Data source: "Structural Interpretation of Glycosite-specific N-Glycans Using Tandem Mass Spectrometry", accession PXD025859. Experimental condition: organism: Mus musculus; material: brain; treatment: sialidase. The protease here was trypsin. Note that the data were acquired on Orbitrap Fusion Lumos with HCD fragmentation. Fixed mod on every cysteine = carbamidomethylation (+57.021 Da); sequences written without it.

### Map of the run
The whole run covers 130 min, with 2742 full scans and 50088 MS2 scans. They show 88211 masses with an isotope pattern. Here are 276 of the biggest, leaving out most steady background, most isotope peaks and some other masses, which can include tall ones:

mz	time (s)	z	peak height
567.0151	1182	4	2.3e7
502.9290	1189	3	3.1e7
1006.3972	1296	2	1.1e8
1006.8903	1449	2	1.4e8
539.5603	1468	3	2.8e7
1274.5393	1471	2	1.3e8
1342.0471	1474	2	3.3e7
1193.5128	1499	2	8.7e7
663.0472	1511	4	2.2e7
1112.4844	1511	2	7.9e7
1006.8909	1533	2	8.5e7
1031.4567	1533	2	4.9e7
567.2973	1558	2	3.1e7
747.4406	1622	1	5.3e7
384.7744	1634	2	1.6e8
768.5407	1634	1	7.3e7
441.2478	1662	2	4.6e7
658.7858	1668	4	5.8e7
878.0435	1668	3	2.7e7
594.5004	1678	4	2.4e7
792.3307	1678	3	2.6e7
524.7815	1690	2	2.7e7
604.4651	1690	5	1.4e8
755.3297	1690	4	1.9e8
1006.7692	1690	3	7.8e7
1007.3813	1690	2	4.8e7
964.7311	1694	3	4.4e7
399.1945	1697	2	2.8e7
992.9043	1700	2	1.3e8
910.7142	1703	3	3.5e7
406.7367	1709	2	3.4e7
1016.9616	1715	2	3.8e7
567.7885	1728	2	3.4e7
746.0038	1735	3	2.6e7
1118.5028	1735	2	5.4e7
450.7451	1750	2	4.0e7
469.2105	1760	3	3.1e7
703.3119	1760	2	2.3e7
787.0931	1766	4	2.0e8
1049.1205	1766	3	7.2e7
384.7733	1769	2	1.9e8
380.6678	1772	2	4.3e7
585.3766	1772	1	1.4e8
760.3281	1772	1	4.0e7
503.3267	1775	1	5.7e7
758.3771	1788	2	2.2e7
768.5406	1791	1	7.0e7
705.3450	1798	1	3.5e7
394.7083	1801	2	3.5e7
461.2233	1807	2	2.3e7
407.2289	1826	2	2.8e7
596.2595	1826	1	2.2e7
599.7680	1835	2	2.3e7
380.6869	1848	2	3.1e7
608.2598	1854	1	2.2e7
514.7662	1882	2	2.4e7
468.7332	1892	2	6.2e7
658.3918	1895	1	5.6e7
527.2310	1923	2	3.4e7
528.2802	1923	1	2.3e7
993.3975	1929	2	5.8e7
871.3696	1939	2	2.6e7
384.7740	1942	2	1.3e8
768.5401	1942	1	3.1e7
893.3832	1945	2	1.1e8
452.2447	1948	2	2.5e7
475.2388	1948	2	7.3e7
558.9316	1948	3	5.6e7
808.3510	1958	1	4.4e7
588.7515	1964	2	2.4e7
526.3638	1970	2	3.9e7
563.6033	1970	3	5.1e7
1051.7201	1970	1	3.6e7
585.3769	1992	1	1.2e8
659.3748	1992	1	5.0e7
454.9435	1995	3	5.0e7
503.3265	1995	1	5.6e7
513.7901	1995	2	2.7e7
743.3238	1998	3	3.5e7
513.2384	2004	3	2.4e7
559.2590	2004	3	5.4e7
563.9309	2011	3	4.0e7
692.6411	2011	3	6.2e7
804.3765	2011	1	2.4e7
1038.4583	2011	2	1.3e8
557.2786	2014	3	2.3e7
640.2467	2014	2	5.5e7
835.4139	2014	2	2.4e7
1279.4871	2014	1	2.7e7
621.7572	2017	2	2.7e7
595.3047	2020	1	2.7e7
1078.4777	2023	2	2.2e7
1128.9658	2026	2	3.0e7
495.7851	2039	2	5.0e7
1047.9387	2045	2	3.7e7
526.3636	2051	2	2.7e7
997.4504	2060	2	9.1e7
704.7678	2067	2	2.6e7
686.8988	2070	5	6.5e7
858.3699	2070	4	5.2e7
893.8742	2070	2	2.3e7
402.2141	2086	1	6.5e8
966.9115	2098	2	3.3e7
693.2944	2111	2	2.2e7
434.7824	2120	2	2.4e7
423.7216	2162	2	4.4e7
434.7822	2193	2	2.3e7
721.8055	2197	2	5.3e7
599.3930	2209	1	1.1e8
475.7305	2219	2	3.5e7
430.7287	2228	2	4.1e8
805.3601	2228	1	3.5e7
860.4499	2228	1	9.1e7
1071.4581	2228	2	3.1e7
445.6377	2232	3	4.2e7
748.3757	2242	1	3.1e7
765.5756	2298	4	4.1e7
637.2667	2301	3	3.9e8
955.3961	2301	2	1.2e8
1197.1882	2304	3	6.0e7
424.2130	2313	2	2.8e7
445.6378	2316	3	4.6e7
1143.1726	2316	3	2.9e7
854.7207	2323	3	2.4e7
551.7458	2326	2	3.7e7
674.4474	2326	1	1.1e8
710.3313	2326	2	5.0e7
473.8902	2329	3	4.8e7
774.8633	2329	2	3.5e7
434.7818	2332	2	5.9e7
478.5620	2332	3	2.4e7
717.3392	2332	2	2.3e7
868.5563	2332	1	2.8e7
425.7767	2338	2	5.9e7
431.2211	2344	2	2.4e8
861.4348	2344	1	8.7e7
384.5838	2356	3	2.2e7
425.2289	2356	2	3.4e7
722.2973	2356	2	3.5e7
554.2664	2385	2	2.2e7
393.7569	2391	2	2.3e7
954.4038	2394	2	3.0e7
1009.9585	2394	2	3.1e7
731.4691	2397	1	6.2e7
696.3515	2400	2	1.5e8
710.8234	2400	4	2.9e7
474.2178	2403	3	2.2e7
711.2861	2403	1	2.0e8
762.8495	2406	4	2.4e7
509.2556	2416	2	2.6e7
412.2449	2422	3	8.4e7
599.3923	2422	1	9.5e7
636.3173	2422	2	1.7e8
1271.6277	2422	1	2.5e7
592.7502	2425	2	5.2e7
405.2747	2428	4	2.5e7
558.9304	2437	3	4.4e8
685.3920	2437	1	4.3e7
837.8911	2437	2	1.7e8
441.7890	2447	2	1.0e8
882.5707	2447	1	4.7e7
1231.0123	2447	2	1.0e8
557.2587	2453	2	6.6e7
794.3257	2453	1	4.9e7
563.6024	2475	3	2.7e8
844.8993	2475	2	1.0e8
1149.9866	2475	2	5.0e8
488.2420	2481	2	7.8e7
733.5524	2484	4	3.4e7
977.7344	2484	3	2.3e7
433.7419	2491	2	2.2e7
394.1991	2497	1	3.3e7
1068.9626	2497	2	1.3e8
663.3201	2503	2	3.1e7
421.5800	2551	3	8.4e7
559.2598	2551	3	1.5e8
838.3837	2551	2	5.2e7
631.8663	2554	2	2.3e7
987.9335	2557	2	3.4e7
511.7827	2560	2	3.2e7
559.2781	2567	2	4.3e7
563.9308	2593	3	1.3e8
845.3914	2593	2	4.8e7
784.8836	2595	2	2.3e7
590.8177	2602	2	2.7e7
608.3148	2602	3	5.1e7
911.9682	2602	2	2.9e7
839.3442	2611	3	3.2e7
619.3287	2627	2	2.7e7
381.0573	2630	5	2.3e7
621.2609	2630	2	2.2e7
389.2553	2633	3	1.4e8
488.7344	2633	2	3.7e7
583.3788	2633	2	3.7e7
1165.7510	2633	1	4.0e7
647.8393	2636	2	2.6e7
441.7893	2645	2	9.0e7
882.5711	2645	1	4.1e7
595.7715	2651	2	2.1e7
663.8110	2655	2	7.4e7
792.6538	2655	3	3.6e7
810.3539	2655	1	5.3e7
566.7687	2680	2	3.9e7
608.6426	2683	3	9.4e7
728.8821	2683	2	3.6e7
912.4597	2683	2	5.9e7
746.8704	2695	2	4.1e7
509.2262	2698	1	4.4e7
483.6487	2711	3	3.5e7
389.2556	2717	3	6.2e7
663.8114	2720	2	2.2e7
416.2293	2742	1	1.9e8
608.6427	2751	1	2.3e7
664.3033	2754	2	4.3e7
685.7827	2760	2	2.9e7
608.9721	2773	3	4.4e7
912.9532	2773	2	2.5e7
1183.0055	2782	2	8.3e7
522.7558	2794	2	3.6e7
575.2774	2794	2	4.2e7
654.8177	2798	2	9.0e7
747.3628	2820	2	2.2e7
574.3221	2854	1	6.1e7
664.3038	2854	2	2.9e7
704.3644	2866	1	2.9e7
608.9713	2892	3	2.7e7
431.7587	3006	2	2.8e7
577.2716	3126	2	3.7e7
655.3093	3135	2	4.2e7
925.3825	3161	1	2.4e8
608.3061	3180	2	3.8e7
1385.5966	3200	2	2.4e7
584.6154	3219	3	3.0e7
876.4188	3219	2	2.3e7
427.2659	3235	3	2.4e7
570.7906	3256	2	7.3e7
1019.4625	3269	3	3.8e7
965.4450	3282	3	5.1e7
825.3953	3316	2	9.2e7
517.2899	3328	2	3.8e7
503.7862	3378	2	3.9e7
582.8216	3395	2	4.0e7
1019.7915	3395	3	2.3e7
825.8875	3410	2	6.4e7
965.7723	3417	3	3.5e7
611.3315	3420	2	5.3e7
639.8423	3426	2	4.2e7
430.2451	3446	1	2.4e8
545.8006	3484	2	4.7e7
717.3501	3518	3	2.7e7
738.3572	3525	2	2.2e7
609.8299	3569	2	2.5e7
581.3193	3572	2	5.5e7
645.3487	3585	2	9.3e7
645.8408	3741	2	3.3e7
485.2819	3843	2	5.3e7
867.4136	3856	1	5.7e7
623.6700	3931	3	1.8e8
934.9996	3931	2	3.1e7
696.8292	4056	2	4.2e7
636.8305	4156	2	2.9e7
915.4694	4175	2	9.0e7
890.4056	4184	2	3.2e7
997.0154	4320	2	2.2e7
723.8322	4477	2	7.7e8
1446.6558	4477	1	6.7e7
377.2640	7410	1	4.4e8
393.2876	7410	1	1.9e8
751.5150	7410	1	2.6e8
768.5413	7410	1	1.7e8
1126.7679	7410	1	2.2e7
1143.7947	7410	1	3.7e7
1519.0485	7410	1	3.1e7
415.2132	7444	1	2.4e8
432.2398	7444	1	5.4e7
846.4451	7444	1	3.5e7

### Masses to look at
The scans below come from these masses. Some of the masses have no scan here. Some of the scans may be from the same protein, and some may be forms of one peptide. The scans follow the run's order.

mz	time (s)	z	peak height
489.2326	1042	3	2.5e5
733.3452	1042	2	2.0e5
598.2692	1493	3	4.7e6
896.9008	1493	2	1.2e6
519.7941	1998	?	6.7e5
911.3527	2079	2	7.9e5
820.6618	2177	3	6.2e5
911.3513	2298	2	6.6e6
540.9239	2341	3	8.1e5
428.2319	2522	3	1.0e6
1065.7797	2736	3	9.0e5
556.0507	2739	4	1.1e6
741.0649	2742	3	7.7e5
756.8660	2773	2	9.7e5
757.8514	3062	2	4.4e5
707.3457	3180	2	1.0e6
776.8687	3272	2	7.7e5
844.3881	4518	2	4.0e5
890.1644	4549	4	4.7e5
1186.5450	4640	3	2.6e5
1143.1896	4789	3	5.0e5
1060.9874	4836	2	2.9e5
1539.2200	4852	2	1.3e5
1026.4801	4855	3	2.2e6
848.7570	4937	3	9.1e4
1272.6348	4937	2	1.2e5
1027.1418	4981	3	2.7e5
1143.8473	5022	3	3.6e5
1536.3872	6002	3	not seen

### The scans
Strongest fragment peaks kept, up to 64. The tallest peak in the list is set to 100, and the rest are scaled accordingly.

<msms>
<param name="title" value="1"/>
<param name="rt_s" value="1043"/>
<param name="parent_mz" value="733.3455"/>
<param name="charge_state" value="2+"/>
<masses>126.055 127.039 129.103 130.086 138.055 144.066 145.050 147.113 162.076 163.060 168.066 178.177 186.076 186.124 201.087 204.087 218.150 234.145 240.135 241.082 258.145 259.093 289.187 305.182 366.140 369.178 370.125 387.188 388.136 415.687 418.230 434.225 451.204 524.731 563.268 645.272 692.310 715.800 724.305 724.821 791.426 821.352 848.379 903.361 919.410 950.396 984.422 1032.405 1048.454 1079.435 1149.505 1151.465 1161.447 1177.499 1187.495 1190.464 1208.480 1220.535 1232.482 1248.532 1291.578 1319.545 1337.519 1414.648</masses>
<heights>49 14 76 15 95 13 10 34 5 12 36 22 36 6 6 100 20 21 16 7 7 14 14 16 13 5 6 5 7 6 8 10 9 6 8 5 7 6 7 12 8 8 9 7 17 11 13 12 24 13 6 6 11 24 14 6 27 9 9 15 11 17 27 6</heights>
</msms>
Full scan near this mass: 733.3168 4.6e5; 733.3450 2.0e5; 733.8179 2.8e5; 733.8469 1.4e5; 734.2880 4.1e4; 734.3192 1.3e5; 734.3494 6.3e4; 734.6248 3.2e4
Sequence: REEGTSSTAEEAAK
P(correct): 0.90
Other possibilities: n/a
Protein: Methionine aminopeptidase 2 (Metap2, O08663)
Identified fragments:
129.103 y1-H2O
147.113 y1
1048.454 b10
1177.499 b11
218.150 y2
919.410 b9
130.086 y1-NH3
1248.532 b12
289.187 y3
1291.578 y13-H2O
848.379 b8
451.204 b9-H2O 2+
1220.535 a12
418.230 y4
1149.505 a11
524.731 b10 2+
415.687 b8-H2O 2+

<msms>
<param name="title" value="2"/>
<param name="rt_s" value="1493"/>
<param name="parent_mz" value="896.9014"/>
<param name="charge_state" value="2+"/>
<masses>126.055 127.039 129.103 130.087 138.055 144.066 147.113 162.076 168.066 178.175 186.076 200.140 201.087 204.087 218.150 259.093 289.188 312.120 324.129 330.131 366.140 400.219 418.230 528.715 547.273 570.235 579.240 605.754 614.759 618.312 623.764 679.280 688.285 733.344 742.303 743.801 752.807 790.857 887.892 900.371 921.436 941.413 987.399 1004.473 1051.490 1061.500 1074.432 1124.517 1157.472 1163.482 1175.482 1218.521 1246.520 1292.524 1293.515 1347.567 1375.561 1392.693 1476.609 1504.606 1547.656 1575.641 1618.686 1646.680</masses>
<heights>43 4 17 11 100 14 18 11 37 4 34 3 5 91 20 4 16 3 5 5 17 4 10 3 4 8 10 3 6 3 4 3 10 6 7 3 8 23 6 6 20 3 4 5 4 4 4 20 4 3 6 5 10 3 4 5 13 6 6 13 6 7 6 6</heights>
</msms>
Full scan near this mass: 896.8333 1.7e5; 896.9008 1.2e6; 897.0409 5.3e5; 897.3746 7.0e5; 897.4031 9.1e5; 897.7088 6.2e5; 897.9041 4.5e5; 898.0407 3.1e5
Compared with scan 1, the neutral mass is about 327.11 Da heavier. Shared peaks include that scan's y1, y2, y3 and y4. Moved by the same mass, divided by the ion's charge: that scan's b8 to 1175.482 (b11 here), b9 to 1246.520 (b12 here), b10 to 1375.561 (b13 here), b10 2+ to 688.285 (b13 2+ here), b11 to 1504.606 (b14 here).
Sequence: PDDREEGTSSTAEEAAK
P(correct): 0.99
Other possibilities: n/a
Protein: Methionine aminopeptidase 2 (Metap2, O08663)
Identified fragments:
790.857 y15 2+
218.150 y2
147.113 y1
129.103 y1-H2O
289.188 y3
1375.561 b13
1504.606 b14
130.087 y1-NH3
688.285 b13 2+
1246.520 b12
579.240 b11-H2O 2+
418.230 y4
752.807 b14 2+
742.303 b6
1575.641 b15
1175.482 b11
1646.680 b16
614.759 b12-H2O 2+
733.344 y14 2+
900.371 b8
1476.609 a14
887.892 precursor-H2O 2+
1547.656 a15
1618.686 a16
330.131 internal-AEE
1347.567 a13
1218.521 a12
1074.432 b10
547.273 y5
1157.472 b11-H2O
1051.490 y11
987.399 b9
400.219 y4-H2O
623.764 b12 2+
528.715 b10-H2O 2+
200.140 y2-H2O
679.280 b13-H2O 2+
743.801 b14-H2O 2+
618.312 y6
312.120 internal-AEE-H2O

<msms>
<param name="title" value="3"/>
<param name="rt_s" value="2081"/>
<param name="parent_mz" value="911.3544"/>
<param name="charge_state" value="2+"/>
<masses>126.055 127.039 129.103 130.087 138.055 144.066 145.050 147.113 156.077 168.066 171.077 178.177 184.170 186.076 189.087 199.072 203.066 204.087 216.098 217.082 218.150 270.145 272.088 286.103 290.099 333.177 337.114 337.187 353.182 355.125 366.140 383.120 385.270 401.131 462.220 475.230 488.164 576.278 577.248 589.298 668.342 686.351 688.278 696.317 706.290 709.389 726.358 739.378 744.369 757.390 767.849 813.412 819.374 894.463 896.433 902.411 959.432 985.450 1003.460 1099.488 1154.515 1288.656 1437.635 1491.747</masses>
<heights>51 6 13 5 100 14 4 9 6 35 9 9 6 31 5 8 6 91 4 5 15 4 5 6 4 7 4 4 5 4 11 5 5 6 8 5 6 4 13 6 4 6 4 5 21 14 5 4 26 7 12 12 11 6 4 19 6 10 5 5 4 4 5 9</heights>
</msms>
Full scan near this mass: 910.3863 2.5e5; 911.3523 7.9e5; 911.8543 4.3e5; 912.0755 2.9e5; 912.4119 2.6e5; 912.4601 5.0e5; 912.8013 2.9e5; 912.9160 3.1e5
Sequence: ESSDSTNTT[+79.9663]IEDEDAK
P(correct): 0.75
Other possibilities: ESSDSTNT[+79.9663]TIEDEDAK, 0.15
The peaks do not settle the modification site.
Protein: Calcium/calmodulin-dependent protein kinase type II subunit beta (Camk2b, P28652)
Identified fragments (best match):
706.290 y6
902.411 y8-H3PO4
218.150 y2
129.103 y1-H2O
577.248 y5
819.374 y7
147.113 y1
462.220 y4
199.072 b2-H2O
333.177 y3
286.103 b3-H2O
401.131 b4-H2O
488.164 b5-H2O
1003.460 y9-H3PO4
272.088 internal-SSD-H2O
189.087 a2
130.087 y1-NH3
217.082 b2
290.099 internal-SSD
688.278 y6-H2O

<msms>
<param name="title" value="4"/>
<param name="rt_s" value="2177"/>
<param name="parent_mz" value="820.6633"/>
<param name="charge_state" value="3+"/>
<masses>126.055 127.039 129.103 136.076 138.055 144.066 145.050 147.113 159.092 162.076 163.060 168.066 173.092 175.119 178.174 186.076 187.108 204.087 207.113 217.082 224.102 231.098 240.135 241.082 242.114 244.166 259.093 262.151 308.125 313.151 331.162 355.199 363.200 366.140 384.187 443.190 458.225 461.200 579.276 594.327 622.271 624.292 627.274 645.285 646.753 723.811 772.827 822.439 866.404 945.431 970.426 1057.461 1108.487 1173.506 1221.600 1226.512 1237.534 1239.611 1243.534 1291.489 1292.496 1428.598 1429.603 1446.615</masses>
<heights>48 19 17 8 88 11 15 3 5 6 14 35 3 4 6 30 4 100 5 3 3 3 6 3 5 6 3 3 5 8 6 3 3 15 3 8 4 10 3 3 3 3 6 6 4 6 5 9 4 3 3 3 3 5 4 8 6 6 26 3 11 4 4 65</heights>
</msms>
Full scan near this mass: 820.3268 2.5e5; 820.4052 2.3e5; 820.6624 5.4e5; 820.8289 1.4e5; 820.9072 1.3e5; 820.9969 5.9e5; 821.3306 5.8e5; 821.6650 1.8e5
Sequence: WSYNNSETSR, glycosylated (about 1216 Da of glycan, composition uncertain)
P(correct): 0.90
Other possibilities: n/a
Protein: Sodium channel regulatory subunit beta-4 (Scn4b, Q7M729)
Identified fragments:
204.087 oxonium HexNAc
138.055 oxonium HexNAc fragment
1446.615 Y1
168.066 oxonium HexNAc-2H2O
186.076 oxonium HexNAc-H2O
1243.534 Y0
366.140 oxonium HexHexNAc
144.066 oxonium HexNAc fragment
136.076 imm(Y)
723.811 Y1 2+
159.092 imm(W)
175.119 y1
970.426 y8
622.271 Y0 2+
363.200 y3
262.151 y2
217.082 internal-SE
579.276 y5
231.098 internal-ET
1057.461 y9

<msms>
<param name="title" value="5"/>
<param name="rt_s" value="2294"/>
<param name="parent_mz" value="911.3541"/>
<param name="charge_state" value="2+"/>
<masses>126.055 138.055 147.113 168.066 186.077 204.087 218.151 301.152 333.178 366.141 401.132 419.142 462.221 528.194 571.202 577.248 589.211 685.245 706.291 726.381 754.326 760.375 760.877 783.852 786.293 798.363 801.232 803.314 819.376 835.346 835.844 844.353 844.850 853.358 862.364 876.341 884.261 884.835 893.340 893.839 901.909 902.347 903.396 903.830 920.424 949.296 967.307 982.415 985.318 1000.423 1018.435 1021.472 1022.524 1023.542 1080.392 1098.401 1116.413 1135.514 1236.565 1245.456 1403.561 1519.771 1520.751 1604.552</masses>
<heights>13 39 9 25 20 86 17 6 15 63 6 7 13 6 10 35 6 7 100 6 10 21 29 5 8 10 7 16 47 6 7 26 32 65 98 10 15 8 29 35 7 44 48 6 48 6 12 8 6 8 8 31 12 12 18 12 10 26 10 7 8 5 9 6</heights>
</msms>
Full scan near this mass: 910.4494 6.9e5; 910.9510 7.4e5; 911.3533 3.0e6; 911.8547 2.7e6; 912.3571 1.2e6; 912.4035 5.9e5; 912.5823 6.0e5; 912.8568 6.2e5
Sequence: ESSDS[+79.9663]TNTTIEDEDAK
P(correct): 0.95
Other possibilities: n/a
Protein: Calcium/calmodulin-dependent protein kinase type II subunit beta (Camk2b, P28652)
Identified fragments:
706.291 y6
862.364 precursor-H3PO4 2+
903.396 y8-NH3
920.424 y8
819.376 y7
902.347 precursor-H2O 2+
577.248 y5
1021.472 y9
1135.514 y10
218.151 y2
803.314 y14 2+
333.178 y3
884.261 b8-H2O
462.221 y4
1098.401 b10-H2O
754.326 y14-H3PO4 2+
1116.413 b10
1236.565 y11
147.113 y1
1018.435 b10-H3PO4
1403.561 y12
419.142 b4
1245.456 b11
801.232 b7
589.211 b6-H3PO4
985.318 b9-H2O
401.132 b4-H2O
1604.552 b14

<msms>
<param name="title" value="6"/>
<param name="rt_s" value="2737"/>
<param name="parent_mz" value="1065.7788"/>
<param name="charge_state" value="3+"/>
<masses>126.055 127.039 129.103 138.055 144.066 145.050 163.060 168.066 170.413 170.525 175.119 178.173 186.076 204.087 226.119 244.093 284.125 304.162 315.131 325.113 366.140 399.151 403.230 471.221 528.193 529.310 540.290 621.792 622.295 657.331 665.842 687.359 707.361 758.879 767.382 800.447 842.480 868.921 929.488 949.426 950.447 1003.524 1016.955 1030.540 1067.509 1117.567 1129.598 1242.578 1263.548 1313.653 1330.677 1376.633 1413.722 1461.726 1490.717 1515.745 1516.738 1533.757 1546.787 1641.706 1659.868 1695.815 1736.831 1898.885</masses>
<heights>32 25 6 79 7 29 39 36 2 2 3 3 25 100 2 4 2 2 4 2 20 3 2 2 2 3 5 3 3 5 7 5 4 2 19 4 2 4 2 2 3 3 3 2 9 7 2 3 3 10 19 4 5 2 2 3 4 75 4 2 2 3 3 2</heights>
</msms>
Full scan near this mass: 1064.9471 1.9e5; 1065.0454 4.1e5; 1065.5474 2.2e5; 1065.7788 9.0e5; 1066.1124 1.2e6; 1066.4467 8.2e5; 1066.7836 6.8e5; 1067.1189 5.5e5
Sequence: VN[+1864.6342]STELFHVER
P(correct): 0.90
Other possibilities: n/a
Protein: Multiple epidermal growth factor-like domains protein 8 (Megf8, P60882)
Identified fragments:
204.087 oxonium HexNAc
138.055 oxonium HexNAc fragment
1533.757 Y1
168.066 oxonium HexNAc-2H2O
186.076 oxonium HexNAc-H2O
366.140 oxonium HexHexNAc
767.382 Y1 2+
1330.677 Y0
665.842 Y0 2+
144.066 oxonium HexNAc fragment
1117.567 y9
687.359 y5
540.290 y4
800.447 y6
868.921 Y2 2+
175.119 y1
1736.831 Y2
528.193 oxonium Hex2HexNAc
1898.885 Y3
1030.540 y8
929.488 y7
403.230 y3
284.125 b3-NH3
304.162 y2

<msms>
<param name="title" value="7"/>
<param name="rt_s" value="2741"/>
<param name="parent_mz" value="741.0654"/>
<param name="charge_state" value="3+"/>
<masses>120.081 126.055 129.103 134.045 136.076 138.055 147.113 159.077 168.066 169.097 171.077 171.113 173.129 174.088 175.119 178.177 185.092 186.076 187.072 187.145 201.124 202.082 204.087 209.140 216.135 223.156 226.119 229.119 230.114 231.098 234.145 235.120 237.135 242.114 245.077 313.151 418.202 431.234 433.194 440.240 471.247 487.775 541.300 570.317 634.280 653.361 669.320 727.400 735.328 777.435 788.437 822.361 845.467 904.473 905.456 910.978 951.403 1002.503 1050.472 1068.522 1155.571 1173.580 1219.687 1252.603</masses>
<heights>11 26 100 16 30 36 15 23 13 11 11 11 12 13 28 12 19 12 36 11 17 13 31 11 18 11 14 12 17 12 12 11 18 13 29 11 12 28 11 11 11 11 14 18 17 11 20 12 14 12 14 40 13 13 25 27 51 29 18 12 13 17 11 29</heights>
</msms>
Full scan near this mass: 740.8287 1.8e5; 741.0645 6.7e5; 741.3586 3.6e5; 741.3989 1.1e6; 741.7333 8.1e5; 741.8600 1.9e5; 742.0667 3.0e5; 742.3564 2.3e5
Sequence: NSKPIHTTILNPHVHVIGED
P(correct): 0.90
Other possibilities: n/a
Protein: Calcium/calmodulin-dependent protein kinase type II subunit beta (Camk2b, P28652) (or a close relative)
Identified fragments:
245.077 y2-H2O
1002.503 y9
431.234 b8-H2O 2+
905.456 y8
669.320 y6
570.317 internal-PHVHV
134.045 y1
845.467 b15 2+
202.082 b2
174.088 a2
727.400 b13 2+
313.151 b3-NH3
1219.687 b11
440.240 b8 2+
433.194 y4
471.247 internal-PHVH
487.775 b9-H2O 2+

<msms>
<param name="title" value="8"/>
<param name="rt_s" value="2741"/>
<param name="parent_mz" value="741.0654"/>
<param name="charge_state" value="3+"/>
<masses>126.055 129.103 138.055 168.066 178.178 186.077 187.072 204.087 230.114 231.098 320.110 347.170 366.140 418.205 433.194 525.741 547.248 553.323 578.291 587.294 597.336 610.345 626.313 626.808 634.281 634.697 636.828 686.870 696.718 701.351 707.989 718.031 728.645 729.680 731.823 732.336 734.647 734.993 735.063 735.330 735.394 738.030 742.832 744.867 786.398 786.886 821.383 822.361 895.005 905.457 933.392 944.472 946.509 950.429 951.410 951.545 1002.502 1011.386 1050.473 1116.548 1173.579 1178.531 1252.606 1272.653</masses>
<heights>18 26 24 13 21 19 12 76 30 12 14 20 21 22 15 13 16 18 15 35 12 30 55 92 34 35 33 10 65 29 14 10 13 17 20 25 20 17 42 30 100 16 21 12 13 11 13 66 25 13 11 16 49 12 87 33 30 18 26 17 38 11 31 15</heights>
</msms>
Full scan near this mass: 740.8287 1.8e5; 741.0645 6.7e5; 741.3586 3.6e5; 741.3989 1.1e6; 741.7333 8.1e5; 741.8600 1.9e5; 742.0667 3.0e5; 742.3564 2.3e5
The same precursor as scan 7 and at about the same time. Shared peaks include scan 7's y4, y8 and y9.
Sequence: NSKPIHTTILNPHVHVIGED
P(correct): 0.85
Other possibilities: n/a
Protein: Calcium/calmodulin-dependent protein kinase type II subunit beta (Camk2b, P28652) (or a close relative)
Identified fragments:
735.394 precursor-NH3 3+
946.509 y17 2+
735.063 precursor-H2O 3+
951.545 b17 2+
610.345 b11 2+
1002.502 y9
895.005 b16 2+
553.323 b10 2+
1116.548 y10
433.194 y4
320.110 y3
905.457 y8

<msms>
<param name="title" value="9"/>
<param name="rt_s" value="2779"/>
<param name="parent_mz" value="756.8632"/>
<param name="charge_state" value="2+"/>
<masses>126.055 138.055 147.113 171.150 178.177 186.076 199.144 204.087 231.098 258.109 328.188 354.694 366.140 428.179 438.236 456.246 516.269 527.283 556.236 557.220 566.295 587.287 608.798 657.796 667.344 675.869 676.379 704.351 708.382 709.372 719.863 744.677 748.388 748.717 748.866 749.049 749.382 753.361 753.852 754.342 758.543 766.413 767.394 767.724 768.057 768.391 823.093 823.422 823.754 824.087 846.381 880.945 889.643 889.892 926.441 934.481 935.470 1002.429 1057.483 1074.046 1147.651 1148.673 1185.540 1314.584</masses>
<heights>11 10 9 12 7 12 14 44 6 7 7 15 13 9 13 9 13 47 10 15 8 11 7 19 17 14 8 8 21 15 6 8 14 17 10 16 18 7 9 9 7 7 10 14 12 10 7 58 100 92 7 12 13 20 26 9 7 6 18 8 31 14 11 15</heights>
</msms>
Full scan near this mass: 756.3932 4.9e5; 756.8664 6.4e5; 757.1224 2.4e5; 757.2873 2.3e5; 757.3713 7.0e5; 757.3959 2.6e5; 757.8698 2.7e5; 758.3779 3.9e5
Sequence: VVEQMCVTQYQK
P(correct): 0.99
Other possibilities: n/a
Protein: Major prion protein (Prnp, P04925)
Identified fragments:
926.441 y7
657.796 y10 2+
1057.483 y8
749.382 y6-NH3
667.344 y5
1314.584 y10
199.144 b2
438.236 y3
171.150 a2
587.287 b5
1185.540 y9
147.113 y1
456.246 b4
566.295 y4
766.413 y6
846.381 b7
328.188 b3

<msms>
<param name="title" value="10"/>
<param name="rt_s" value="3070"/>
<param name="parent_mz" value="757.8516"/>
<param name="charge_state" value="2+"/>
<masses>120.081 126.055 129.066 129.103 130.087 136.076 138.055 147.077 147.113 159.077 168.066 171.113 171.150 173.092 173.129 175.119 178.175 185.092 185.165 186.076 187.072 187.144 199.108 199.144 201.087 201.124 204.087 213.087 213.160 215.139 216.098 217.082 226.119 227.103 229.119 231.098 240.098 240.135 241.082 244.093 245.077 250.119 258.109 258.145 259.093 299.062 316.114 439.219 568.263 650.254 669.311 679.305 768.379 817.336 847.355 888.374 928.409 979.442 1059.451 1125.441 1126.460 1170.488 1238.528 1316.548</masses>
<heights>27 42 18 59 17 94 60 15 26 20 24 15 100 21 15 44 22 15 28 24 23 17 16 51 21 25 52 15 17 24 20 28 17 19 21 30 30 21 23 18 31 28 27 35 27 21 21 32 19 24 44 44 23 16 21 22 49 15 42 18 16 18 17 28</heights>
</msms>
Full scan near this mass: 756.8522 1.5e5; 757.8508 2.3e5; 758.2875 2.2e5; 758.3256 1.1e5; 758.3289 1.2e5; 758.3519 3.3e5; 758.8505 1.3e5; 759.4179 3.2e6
Compared with scan 9, this peptide measures about 1.98 Da heavier. Recurring here: that scan's b2 and y1. Moved by the same mass: scan 9's y4 to 568.263, y5 to 669.311, y6 to 768.379, y7 to 928.409, y8 to 1059.451.
Sequence: VVEQMCVTQ[+0.9840]YQ[+0.9840]K
P(correct): 0.99
Other possibilities: n/a
Protein: Major prion protein (Prnp, P04925)
Identified fragments:
171.150 a2
136.076 imm(Y)
129.103 y1-H2O
199.144 b2
928.409 y7
669.311 y5
1059.451 y8
258.145 y2-H2O
439.219 y3
1316.548 y10
147.113 y1
768.379 y6
568.263 y4
1170.488 y9-NH3
130.087 y1-NH3

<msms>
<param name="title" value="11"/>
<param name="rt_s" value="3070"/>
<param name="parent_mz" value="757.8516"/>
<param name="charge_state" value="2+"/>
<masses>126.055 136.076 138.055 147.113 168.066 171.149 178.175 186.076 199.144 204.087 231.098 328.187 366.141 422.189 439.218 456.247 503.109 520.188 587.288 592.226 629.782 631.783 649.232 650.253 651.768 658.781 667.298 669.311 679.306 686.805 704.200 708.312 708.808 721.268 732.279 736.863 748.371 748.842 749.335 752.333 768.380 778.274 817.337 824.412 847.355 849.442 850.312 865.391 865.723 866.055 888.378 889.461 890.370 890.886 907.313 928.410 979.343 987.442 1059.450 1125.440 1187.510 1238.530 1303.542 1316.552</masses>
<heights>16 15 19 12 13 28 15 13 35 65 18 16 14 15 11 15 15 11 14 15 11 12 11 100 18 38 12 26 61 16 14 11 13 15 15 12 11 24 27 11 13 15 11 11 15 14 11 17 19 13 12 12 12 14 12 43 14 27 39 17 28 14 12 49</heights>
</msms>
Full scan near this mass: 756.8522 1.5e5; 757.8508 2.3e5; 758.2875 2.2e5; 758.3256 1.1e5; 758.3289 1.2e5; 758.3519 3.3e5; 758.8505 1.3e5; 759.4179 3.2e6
The same precursor as scan 10 and at about the same time. Shared peaks include that scan's b2, y1, y3, y5, y6, y7, y8 and y10.
Sequence: VVEQMCVTQ[+0.9840]YQ[+0.9840]K
P(correct): 0.95
Other possibilities: n/a
Protein: Major prion protein (Prnp, P04925)
Identified fragments:
1316.552 y10
928.410 y7
1059.450 y8
658.781 y10 2+
199.144 b2
171.149 a2
1187.510 y9
749.335 precursor-NH3 2+
669.311 y5
748.842 precursor-H2O 2+
231.098 internal-TQ[+0.9840]
328.187 b3
422.189 y3-NH3
136.076 imm(Y)
456.247 b4
587.288 b5
708.808 y11 2+ 13C
768.380 y6
147.113 y1
439.218 y3
708.312 y11 2+

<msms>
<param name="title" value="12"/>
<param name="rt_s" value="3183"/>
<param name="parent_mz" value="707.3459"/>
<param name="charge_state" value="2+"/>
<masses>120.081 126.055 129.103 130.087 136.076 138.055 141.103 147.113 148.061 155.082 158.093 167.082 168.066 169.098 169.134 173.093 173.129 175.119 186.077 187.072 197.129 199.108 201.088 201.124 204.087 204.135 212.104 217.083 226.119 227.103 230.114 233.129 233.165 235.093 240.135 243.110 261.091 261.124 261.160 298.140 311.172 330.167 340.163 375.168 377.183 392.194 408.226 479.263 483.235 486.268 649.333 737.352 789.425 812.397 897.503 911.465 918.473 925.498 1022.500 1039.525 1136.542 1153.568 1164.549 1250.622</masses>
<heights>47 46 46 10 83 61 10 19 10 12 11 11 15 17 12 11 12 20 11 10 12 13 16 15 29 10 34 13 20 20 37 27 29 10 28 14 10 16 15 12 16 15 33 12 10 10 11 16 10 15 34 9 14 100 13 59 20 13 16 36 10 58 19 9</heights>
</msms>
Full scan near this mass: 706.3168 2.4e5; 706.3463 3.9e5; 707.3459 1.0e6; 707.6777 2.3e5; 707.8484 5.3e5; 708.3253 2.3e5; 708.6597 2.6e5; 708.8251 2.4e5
Sequence: YPNQVYYRPVD
P(correct): 0.99
Other possibilities: n/a
Protein: Major prion protein (Prnp, P04925)
Identified fragments:
812.397 y6
136.076 imm(Y)
911.465 y7
1153.568 y9
1039.525 y8
649.333 y5
340.163 internal-PNQ
233.129 a2
1164.549 b9-NH3
261.124 b2
1022.500 y8-NH3
330.167 y3
486.268 y4
375.168 b3
1136.542 y9-NH3
483.235 internal-YYR
1250.622 y10

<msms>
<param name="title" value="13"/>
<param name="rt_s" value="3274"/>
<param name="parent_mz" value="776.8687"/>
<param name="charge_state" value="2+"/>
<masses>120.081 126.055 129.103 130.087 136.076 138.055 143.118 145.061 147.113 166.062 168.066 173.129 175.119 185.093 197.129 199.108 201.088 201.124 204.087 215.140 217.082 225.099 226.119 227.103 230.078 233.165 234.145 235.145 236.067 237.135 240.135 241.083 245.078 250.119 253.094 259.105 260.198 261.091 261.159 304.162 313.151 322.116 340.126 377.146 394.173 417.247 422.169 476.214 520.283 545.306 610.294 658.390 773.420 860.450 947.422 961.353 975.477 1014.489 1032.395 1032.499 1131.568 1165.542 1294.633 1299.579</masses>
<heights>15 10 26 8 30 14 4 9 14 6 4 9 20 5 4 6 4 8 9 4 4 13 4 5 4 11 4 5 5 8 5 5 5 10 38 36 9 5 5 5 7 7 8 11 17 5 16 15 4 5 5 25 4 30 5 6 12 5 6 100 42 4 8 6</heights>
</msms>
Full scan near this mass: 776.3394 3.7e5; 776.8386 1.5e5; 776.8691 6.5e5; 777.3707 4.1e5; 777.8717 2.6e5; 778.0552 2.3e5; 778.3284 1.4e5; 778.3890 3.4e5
Sequence: SGNYVGDSDLQLER
P(correct): 0.99
Other possibilities: n/a
Protein: Tubulin beta-3 chain (Tubb3, Q9ERD7) (or a close relative)
Identified fragments:
1032.499 y9
1131.568 y10
259.105 b3
860.450 y7
136.076 imm(Y)
658.390 y5
175.119 y1
394.173 a4
422.169 b4
975.477 y8
145.061 b2
1294.633 y11
417.247 y3
545.306 y4
304.162 y2
1014.489 y9-H2O
773.420 y6

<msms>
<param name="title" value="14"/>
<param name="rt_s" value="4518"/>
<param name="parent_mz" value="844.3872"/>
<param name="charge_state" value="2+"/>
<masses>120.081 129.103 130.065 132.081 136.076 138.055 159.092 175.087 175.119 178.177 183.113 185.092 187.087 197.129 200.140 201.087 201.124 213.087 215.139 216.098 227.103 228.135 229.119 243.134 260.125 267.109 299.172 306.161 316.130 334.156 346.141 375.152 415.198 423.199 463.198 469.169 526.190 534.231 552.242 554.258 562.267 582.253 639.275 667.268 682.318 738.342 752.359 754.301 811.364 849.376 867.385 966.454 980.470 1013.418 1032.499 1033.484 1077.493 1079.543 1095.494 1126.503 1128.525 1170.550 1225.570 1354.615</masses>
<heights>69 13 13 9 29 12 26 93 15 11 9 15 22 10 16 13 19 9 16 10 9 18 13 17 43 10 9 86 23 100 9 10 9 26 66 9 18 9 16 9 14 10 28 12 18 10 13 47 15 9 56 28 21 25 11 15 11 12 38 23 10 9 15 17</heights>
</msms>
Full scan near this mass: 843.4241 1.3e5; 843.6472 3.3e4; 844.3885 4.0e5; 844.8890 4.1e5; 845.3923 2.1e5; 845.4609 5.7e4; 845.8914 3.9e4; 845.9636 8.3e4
Sequence: FWEVISDEHGIDPSG
P(correct): 0.99
Other possibilities: n/a
Protein: Tubulin beta-3 chain (Tubb3, Q9ERD7) (or a close relative)
Identified fragments:
334.156 b2
306.161 a2
120.081 imm(F)
463.198 b3
260.125 y3
423.199 internal-HGID
159.092 imm(W)
1013.418 y10
1126.503 y11
682.318 y7
1354.615 y13
1225.570 y12
811.364 y8
562.267 b4
375.152 y4
415.198 internal-WEV
469.169 internal-SDEH

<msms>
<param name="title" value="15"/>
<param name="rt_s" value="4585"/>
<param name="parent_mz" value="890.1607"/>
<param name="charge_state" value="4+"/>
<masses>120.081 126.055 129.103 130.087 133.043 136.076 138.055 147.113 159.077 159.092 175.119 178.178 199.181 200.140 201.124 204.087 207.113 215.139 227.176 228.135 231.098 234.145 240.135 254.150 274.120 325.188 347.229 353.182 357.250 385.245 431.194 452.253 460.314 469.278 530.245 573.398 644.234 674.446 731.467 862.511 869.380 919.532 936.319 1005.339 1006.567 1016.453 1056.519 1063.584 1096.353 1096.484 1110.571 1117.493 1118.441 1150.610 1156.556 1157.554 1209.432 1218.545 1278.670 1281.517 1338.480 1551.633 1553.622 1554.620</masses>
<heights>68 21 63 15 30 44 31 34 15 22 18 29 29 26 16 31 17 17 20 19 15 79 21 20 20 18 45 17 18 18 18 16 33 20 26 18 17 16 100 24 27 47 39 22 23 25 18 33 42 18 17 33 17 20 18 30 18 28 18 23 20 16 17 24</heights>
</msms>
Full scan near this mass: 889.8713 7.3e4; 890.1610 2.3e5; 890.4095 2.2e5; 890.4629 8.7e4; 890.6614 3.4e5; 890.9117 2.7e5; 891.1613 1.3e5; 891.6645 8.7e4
Sequence: KECENCDCLQ[+0.9840]GFQ[+0.9840]LTHSLGGGTGSGMGTLLISK
P(correct): 0.75
Other possibilities: KECENCDCLQGFQ[+0.9840]LTHSLGGGTGSGMGTLLISK as its M+1 isotope, 0.15; KECENCDCLQ[+0.9840]GFQLTHSLGGGTGSGMGTLLISK as its M+1 isotope, 0.10
Either deamidation, or the instrument picked a heavier isotope.
Protein: Tubulin beta-3 chain (Tubb3, Q9ERD7) (or a close relative)
Identified fragments (best match):
731.467 y7
234.145 y2
120.081 imm(F)
129.103 y1-H2O
919.532 y9
347.229 y3
1096.353 b8
936.319 b7
147.113 y1
1063.584 y11
460.314 y4
133.043 imm(C(cam))
199.181 internal-LL-CO
862.511 y8
1006.567 y10
240.135 b2-H2O
227.176 internal-LL
1338.480 b10
228.135 internal-LGG
1278.670 y14
1209.432 b9
385.245 internal-GTLL
573.398 y5
215.139 internal-LT
644.234 b5-NH3
1110.571 y23 2+
201.124 internal-SL
674.446 y6
159.077 internal-GT
130.087 y1-NH3

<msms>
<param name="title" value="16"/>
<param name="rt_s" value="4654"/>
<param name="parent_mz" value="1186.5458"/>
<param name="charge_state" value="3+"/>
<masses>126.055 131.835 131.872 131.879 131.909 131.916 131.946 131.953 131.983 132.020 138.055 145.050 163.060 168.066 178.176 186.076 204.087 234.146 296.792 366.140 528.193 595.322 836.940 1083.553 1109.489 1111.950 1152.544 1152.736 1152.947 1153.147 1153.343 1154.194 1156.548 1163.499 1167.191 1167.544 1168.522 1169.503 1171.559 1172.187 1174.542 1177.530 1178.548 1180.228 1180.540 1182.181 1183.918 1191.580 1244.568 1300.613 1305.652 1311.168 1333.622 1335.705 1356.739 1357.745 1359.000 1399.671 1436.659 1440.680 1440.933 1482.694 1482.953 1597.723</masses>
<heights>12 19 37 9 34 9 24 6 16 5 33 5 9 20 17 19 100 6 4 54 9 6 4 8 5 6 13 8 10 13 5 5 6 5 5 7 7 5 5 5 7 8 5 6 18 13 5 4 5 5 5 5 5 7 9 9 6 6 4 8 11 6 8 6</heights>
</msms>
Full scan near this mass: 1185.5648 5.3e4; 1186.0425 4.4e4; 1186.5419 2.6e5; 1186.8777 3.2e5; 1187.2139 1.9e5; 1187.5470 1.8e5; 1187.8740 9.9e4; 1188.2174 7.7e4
Sequence: KECEN[+0.9840]CDCLQ[+0.9840]GFQLTHSLGGGTGSGMGTLLISK
P(correct): 0.15
Other possibilities: KECEN[+0.9840]CDCLQGFQ[+0.9840]LTHSLGGGTGSGMGTLLISK, 0.10
The peaks do not settle the modification site.
Protein: Tubulin beta-3 chain (Tubb3, Q9ERD7) (or a close relative), if the peptide is right
Identified fragments (best match):
1180.540 precursor-H2O 3+
1335.705 y15
234.146 y2
1111.950 b18 2+
1311.168 y26 2+
836.940 y18 2+

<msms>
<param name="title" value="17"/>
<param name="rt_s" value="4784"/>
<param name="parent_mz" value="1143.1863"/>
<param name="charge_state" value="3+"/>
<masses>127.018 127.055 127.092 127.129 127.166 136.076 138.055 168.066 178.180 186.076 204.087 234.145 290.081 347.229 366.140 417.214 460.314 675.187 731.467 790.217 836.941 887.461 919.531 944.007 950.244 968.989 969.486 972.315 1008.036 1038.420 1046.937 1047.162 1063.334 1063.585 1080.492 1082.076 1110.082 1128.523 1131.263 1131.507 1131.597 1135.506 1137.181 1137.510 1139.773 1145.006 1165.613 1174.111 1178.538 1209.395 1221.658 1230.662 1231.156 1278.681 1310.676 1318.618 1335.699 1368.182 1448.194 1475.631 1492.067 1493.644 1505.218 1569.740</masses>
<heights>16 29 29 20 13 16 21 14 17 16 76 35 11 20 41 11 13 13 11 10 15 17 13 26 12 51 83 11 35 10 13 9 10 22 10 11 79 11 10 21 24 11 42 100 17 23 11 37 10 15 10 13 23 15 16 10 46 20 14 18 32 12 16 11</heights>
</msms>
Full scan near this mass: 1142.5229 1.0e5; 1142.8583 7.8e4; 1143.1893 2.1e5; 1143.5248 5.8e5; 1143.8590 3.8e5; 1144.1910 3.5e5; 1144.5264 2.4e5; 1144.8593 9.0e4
Sequence: ECENCDCLQGFQLTHSLGGGTGSGMGTLLISK
P(correct): 0.99
Other possibilities: n/a
Protein: Tubulin beta-3 chain (Tubb3, Q9ERD7) (or a close relative)
Identified fragments:
1137.510 precursor-NH3 3+
1110.082 y23 2+
1335.699 y15
1137.181 precursor-H2O 3+
1174.111 y24 2+
1008.036 y21 2+
234.145 y2
944.007 y20 2+
1231.156 y25 2+ 13C
1063.585 y11
347.229 y3
1368.182 y27 2+
1475.631 b28-H2O 2+
887.461 y19 2+
1505.218 y29 2+
1310.676 y26 2+
1209.395 b9
1278.681 y14
836.941 y18 2+
1448.194 y28 2+
1230.662 y25 2+
460.314 y4
919.531 y9
675.187 b5-H2O
1046.937 b17 2+
950.244 b7-H2O
731.467 y7
290.081 b2
1569.740 y30 2+
1221.658 y13
790.217 b6-H2O
1038.420 b17-NH3 2+
1063.334 b8-H2O

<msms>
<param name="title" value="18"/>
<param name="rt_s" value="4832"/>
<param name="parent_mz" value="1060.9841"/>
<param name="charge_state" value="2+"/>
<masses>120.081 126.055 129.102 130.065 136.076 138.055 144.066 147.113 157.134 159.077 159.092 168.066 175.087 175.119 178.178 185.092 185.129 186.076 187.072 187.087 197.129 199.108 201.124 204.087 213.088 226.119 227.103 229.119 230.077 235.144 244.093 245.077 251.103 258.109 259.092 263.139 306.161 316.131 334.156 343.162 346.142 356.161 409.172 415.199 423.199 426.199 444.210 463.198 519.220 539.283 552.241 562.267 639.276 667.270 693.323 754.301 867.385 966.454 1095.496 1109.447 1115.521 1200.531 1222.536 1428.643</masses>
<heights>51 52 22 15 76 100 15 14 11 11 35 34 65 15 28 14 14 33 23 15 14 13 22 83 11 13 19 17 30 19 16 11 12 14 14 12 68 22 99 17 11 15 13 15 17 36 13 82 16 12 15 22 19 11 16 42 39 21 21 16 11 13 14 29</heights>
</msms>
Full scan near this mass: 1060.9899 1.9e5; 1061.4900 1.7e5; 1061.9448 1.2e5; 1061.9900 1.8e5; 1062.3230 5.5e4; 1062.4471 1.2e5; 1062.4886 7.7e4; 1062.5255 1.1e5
Compared with scan 14, this peptide measures about 433.19 Da heavier. The peaks in common include scan 14's b2, b3 and b4. Moved by the same mass: that scan's y3 to 693.323 (y7 here), y7 to 1115.521 (y11 here).
Sequence: FWEVISDEHGIDPSGNYVG
P(correct): 0.80
Other possibilities: n/a
Protein: Tubulin beta-3 chain (Tubb3, Q9ERD7) (or a close relative), if the peptide is right
Identified fragments:
334.156 b2
463.198 b3
136.076 imm(Y)
306.161 a2
120.081 imm(F)
159.092 imm(W)
1428.643 b12
562.267 b4
423.199 internal-HGID
693.323 y7
519.220 internal-PSGNY
415.199 internal-WEV
1200.531 b10
1115.521 y11

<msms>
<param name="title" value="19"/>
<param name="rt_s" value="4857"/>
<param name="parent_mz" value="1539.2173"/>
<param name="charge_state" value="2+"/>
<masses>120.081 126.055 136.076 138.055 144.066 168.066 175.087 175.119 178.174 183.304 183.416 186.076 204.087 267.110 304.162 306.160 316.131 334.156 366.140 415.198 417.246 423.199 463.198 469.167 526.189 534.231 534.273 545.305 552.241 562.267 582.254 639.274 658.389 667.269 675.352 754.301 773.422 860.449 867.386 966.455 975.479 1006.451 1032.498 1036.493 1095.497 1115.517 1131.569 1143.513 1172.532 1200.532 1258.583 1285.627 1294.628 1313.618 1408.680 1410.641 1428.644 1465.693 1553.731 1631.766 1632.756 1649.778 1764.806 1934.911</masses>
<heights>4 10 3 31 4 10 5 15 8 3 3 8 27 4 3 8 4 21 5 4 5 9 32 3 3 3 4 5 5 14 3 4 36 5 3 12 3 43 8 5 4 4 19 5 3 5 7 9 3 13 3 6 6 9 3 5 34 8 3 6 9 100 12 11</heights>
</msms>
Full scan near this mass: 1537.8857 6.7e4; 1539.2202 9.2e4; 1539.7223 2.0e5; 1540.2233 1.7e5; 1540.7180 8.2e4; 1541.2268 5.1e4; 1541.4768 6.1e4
Against scan 14, this peptide measures about 1389.66 Da heavier. Recurring here: scan 14's b2, b3 and b4. Moved by the same mass: scan 14's y3 to 1649.778 (y15 here), y4 to 1764.806 (y16 here).
Sequence: FWEVISDEHGIDPSGNYVGDSDLQLER
P(correct): 0.99
Other possibilities: n/a
Protein: Tubulin beta-3 chain (Tubb3, Q9ERD7) (or a close relative)
Identified fragments:
1649.778 y15
860.449 y7
658.389 y5
1428.644 b12
463.198 b3
334.156 b2
1032.498 y9
175.119 y1
562.267 b4
1200.532 b10
1764.806 y16
1934.911 y18
1632.756 y15-NH3
1313.618 b11
1143.513 b9
423.199 internal-HGID
1465.693 y13
306.160 a2
1131.569 y10
1294.628 y11
1631.766 y15-H2O
1285.627 a11
1115.517 a9
1410.641 b12-H2O
417.246 y3
545.305 y4
1036.493 y19 2+
534.273 a4
316.131 internal-WE
415.198 internal-WEV
1006.451 b8
975.479 y8
120.081 imm(F)
267.110 internal-EH
304.162 y2
1408.680 y12
136.076 imm(Y)
675.352 b5
469.167 internal-SDEH
1258.583 y23 2+
773.422 y6
1172.532 a10

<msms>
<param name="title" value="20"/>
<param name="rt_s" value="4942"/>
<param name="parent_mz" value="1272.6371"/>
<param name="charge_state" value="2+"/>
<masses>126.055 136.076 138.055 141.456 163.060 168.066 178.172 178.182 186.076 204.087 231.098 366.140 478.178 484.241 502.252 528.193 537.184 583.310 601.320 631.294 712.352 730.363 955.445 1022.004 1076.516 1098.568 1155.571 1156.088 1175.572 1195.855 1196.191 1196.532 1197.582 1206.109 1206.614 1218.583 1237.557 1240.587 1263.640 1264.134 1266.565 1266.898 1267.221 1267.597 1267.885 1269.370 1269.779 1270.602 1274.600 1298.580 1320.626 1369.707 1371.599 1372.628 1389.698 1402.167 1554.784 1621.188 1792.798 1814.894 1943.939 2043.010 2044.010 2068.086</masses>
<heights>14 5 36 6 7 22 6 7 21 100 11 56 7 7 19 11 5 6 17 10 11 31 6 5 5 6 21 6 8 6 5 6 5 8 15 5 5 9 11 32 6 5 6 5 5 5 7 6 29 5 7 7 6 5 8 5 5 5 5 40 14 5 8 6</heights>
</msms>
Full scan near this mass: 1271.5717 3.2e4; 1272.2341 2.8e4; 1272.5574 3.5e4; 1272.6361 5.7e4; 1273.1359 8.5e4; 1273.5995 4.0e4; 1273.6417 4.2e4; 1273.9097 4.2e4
Sequence: VSDTVVEPYNATLSIHQLVENTD
P(correct): 0.90
Other possibilities: n/a
Protein: Tubulin beta-3 chain (Tubb3, Q9ERD7) (or a close relative)
Identified fragments:
1814.894 y16
1264.134 precursor-NH3 2+
730.363 b7
1155.571 y10
502.252 b5
601.320 b6
1206.614 b22 2+ 13C
1943.939 y17
1263.640 precursor-H2O 2+
712.352 b7-H2O
1206.109 b22 2+
1175.572 b11
1389.698 b13
2044.010 y18 13C
1369.707 y12
484.241 b5-H2O
478.178 y4
583.310 b6-H2O
1098.568 b20 2+
955.445 y8
136.076 imm(Y)
1554.784 y14
1197.582 b22-NH3 2+
1022.004 y18 2+
2043.010 y18

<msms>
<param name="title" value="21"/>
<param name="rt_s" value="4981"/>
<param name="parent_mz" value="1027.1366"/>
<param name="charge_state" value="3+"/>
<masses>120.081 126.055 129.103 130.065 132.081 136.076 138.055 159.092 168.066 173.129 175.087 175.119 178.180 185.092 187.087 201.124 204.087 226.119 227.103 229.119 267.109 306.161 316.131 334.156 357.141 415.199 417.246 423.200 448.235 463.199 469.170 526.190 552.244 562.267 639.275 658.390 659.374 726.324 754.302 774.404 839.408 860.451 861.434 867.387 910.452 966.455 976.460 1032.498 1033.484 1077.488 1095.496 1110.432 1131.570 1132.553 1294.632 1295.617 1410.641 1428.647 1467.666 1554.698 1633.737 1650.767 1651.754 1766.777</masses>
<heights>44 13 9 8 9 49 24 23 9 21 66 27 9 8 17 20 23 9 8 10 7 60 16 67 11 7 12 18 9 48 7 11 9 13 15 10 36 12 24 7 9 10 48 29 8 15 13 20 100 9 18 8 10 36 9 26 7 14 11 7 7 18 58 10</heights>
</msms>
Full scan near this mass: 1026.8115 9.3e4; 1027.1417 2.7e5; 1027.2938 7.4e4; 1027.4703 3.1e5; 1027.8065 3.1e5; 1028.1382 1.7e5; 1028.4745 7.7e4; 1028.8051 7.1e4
Against scan 19, the neutral mass is about 1.97 Da heavier. Shared peaks include that scan's b2, b3, b4, b12, y1 and y3. Moved by the same mass: scan 19's y12 to 1410.641, y13 to 1467.666, y15 to 1651.754, y16 to 1766.777.
Sequence: FWEVISDEHGIDPSGN[+0.9840]YVGDSDLQ[+0.9840]LER
P(correct): 0.98
Other possibilities: n/a
Protein: Tubulin beta-3 chain (Tubb3, Q9ERD7) (or a close relative)
Identified fragments:
1033.484 y9
334.156 b2
306.161 a2
1651.754 y15
136.076 imm(Y)
463.199 b3
861.434 y7
120.081 imm(F)
659.374 y5
1132.553 y10
175.119 y1
1295.617 y11
159.092 imm(W)
173.129 internal-IS-CO
201.124 internal-IS
423.200 internal-HGID
316.131 internal-WE
1428.647 b12
562.267 b4
976.460 y8
417.246 y3
357.141 internal-DPSG
1467.666 y13
1766.777 y16
229.119 internal-EV
185.092 internal-PS
1554.698 y14
267.109 internal-EH
1410.641 y12
469.170 internal-SDEH
415.199 internal-WEV
1633.737 y15-H2O
774.404 y6

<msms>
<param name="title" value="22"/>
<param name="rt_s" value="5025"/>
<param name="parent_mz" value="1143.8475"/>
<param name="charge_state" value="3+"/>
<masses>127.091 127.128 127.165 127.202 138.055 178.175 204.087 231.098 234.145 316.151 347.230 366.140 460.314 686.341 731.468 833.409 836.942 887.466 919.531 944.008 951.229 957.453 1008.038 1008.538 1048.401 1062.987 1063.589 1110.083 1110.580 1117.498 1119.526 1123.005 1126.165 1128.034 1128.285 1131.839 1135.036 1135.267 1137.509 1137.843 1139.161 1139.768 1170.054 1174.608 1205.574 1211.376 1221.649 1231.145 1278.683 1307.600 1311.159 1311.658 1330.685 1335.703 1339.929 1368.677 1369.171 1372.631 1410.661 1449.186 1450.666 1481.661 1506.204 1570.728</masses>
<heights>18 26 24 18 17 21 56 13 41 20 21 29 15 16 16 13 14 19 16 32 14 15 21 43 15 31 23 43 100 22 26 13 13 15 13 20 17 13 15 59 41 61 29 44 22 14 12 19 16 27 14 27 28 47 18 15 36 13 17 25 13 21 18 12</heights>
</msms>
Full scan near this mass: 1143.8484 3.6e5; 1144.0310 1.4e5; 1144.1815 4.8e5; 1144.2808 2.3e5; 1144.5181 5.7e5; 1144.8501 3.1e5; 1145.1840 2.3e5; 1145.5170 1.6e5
Relative to scan 17, the neutral mass is about 1.98 Da heavier. Shared peaks include that scan's y13, y14, y15, y18 2+, y19 2+, y20 2+, y21 2+ and y23 2+. Moved by the same mass, divided by the ion's charge: that scan's b9 to 1211.376, y29 2+ to 1506.204, y30 2+ to 1570.728.
Sequence: ECEN[+0.9840]CDCLQ[+0.9840]GFQLTHSLGGGTGSGMGTLLISK
P(correct): 0.85
Other possibilities: ECEN[+0.9840]CDCLQGFQ[+0.9840]LTHSLGGGTGSGMGTLLISK, 0.10
The peaks do not settle the modification site.
Protein: Tubulin beta-3 chain (Tubb3, Q9ERD7) (or a close relative)
Identified fragments (best match):
1110.580 y23 2+ 13C
1137.843 precursor-H2O 3+
1335.703 y15
1174.608 y24 2+
1110.083 y23 2+
1008.538 y21 2+ 13C
234.145 y2
1369.171 y27 2+ 13C
944.008 y20 2+
1311.658 y26 2+ 13C
1063.589 y11
347.230 y3
1008.038 y21 2+
887.466 y19 2+
1231.145 y25 2+
1506.204 y29 2+
731.468 y7
919.531 y9
1278.683 y14
1368.677 y27 2+
460.314 y4
836.942 y18 2+
1211.376 b9
951.229 b7-H2O
1311.159 y26 2+
1221.649 y13
1570.728 y30 2+

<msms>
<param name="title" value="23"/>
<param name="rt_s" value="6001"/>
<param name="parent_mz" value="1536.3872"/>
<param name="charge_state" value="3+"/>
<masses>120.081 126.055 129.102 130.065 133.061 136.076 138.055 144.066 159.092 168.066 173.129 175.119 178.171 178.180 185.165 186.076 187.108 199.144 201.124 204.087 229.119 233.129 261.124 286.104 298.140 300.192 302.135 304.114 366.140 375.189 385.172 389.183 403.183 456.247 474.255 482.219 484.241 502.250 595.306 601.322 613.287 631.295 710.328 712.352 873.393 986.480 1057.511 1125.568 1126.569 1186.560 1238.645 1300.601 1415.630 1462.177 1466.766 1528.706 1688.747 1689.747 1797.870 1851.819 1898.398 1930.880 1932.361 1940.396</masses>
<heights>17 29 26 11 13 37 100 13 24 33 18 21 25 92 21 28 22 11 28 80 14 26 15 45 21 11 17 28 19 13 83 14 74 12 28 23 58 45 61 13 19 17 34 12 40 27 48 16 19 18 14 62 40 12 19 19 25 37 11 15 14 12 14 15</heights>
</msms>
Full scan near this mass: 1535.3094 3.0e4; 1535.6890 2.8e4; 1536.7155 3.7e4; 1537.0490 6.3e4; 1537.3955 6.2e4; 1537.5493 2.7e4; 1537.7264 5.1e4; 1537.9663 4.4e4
Sequence: VSDTVVEPYNATLSIHQLVENTDETYCIDNEALYDICFR
P(correct): 0.90
Other possibilities: n/a
Protein: Tubulin beta-3 chain (Tubb3, Q9ERD7) (or a close relative)
Identified fragments:
385.172 b4-H2O
403.183 b4
1300.601 y10
595.306 y4
484.241 b5-H2O
1057.511 y8
502.250 b5
286.104 internal-SDT-H2O
1415.630 y11
873.393 y6
1689.747 y13 13C
136.076 imm(Y)
710.328 y5
474.255 a5
201.124 internal-TV
304.114 internal-SDT
986.480 y7
233.129 internal-PY-CO
1688.747 y13
482.219 y3
187.108 b2
175.119 y1
1528.706 y12
173.129 internal-TV-CO
1186.560 y9
302.135 b3
120.081 imm(F)
1851.819 y14
261.124 internal-PY
1940.396 b34-H2O 2+
229.119 internal-VE
375.189 a4
601.322 b6
1930.880 y32-NH3 2+
456.247 internal-LVEN
712.352 b7-H2O
300.192 internal-TVV
199.144 internal-VV

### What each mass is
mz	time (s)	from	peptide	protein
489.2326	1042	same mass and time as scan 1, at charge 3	REEGTSSTAEEAAK	Metap2
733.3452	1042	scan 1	REEGTSSTAEEAAK	Metap2
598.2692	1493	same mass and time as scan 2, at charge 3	PDDREEGTSSTAEEAAK	Metap2
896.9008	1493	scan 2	PDDREEGTSSTAEEAAK	Metap2
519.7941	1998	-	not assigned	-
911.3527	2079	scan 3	ESSDSTNTT[+79.9663]IEDEDAK (site uncertain)	Camk2b
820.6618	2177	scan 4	WSYNNSETSR with an N-glycan of about 1216 Da, composition not settled	Scn4b
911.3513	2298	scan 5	ESSDS[+79.9663]TNTTIEDEDAK	Camk2b
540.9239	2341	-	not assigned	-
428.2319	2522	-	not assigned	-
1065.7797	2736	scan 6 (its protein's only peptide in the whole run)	VN[+1864.6342]STELFHVER	Megf8 (rests on one peptide)
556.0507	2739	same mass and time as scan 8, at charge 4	NSKPIHTTILNPHVHVIGED	Camk2b (or a close relative)
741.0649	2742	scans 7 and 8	NSKPIHTTILNPHVHVIGED	Camk2b (or a close relative)
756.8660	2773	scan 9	VVEQMCVTQYQK	Prnp
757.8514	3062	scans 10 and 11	VVEQMCVTQ[+0.9840]YQ[+0.9840]K	Prnp
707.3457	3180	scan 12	YPNQVYYRPVD	Prnp
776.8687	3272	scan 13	SGNYVGDSDLQLER	Tubb3 (or a close relative)
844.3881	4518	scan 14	FWEVISDEHGIDPSG	Tubb3 (or a close relative)
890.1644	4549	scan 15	KECENCDCLQ[+0.9840]GFQ[+0.9840]LTHSLGGGTGSGMGTLLISK (uncertain)	Tubb3 (or a close relative)
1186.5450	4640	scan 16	KECEN[+0.9840]CDCLQ[+0.9840]GFQLTHSLGGGTGSGMGTLLISK (only a guess)	Tubb3 (or a close relative), if the peptide is right
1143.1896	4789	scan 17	ECENCDCLQGFQLTHSLGGGTGSGMGTLLISK	Tubb3 (or a close relative)
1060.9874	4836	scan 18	FWEVISDEHGIDPSGNYVG (uncertain)	Tubb3 (or a close relative), if the peptide is right
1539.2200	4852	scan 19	FWEVISDEHGIDPSGNYVGDSDLQLER	Tubb3 (or a close relative)
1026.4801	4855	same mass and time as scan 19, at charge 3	FWEVISDEHGIDPSGNYVGDSDLQLER	Tubb3 (or a close relative)
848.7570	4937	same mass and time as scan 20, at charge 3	VSDTVVEPYNATLSIHQLVENTD	Tubb3 (or a close relative)
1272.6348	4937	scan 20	VSDTVVEPYNATLSIHQLVENTD	Tubb3 (or a close relative)
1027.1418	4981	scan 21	FWEVISDEHGIDPSGN[+0.9840]YVGDSDLQ[+0.9840]LER	Tubb3 (or a close relative)
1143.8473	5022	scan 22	ECEN[+0.9840]CDCLQ[+0.9840]GFQLTHSLGGGTGSGMGTLLISK (site uncertain)	Tubb3 (or a close relative)
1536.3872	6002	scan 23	VSDTVVEPYNATLSIHQLVENTDETYCIDNEALYDICFR	Tubb3 (or a close relative)

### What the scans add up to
- Scans 1 and 2: 2 peptides of Methionine aminopeptidase 2 (Metap2, O08663). These scans cover residues 20-36 of its 478 residues.
- Scans 3, 5, 7 and 8: 2 peptides of Calcium/calmodulin-dependent protein kinase type II subunit beta (Camk2b, P28652). These scans cover residues 393-408 and 470-489 of its 542 residues. 1 of the peptides could also come from a close relative.
- Scans 9, 10, 11 and 12: 2 peptides of Major prion protein (Prnp, P04925). These scans cover residues 156-166 and 208-219 of its 254 residues.
- Scans 13, 14, 15, 17, 19, 20, 21, 22 and 23: 7 peptides of Tubulin beta-3 chain (Tubb3, Q9ERD7). These scans cover residues 20-46, 122-154 and 175-213 of its 450 residues. Each could also come from a close relative. Scans 16 and 18 may belong here too.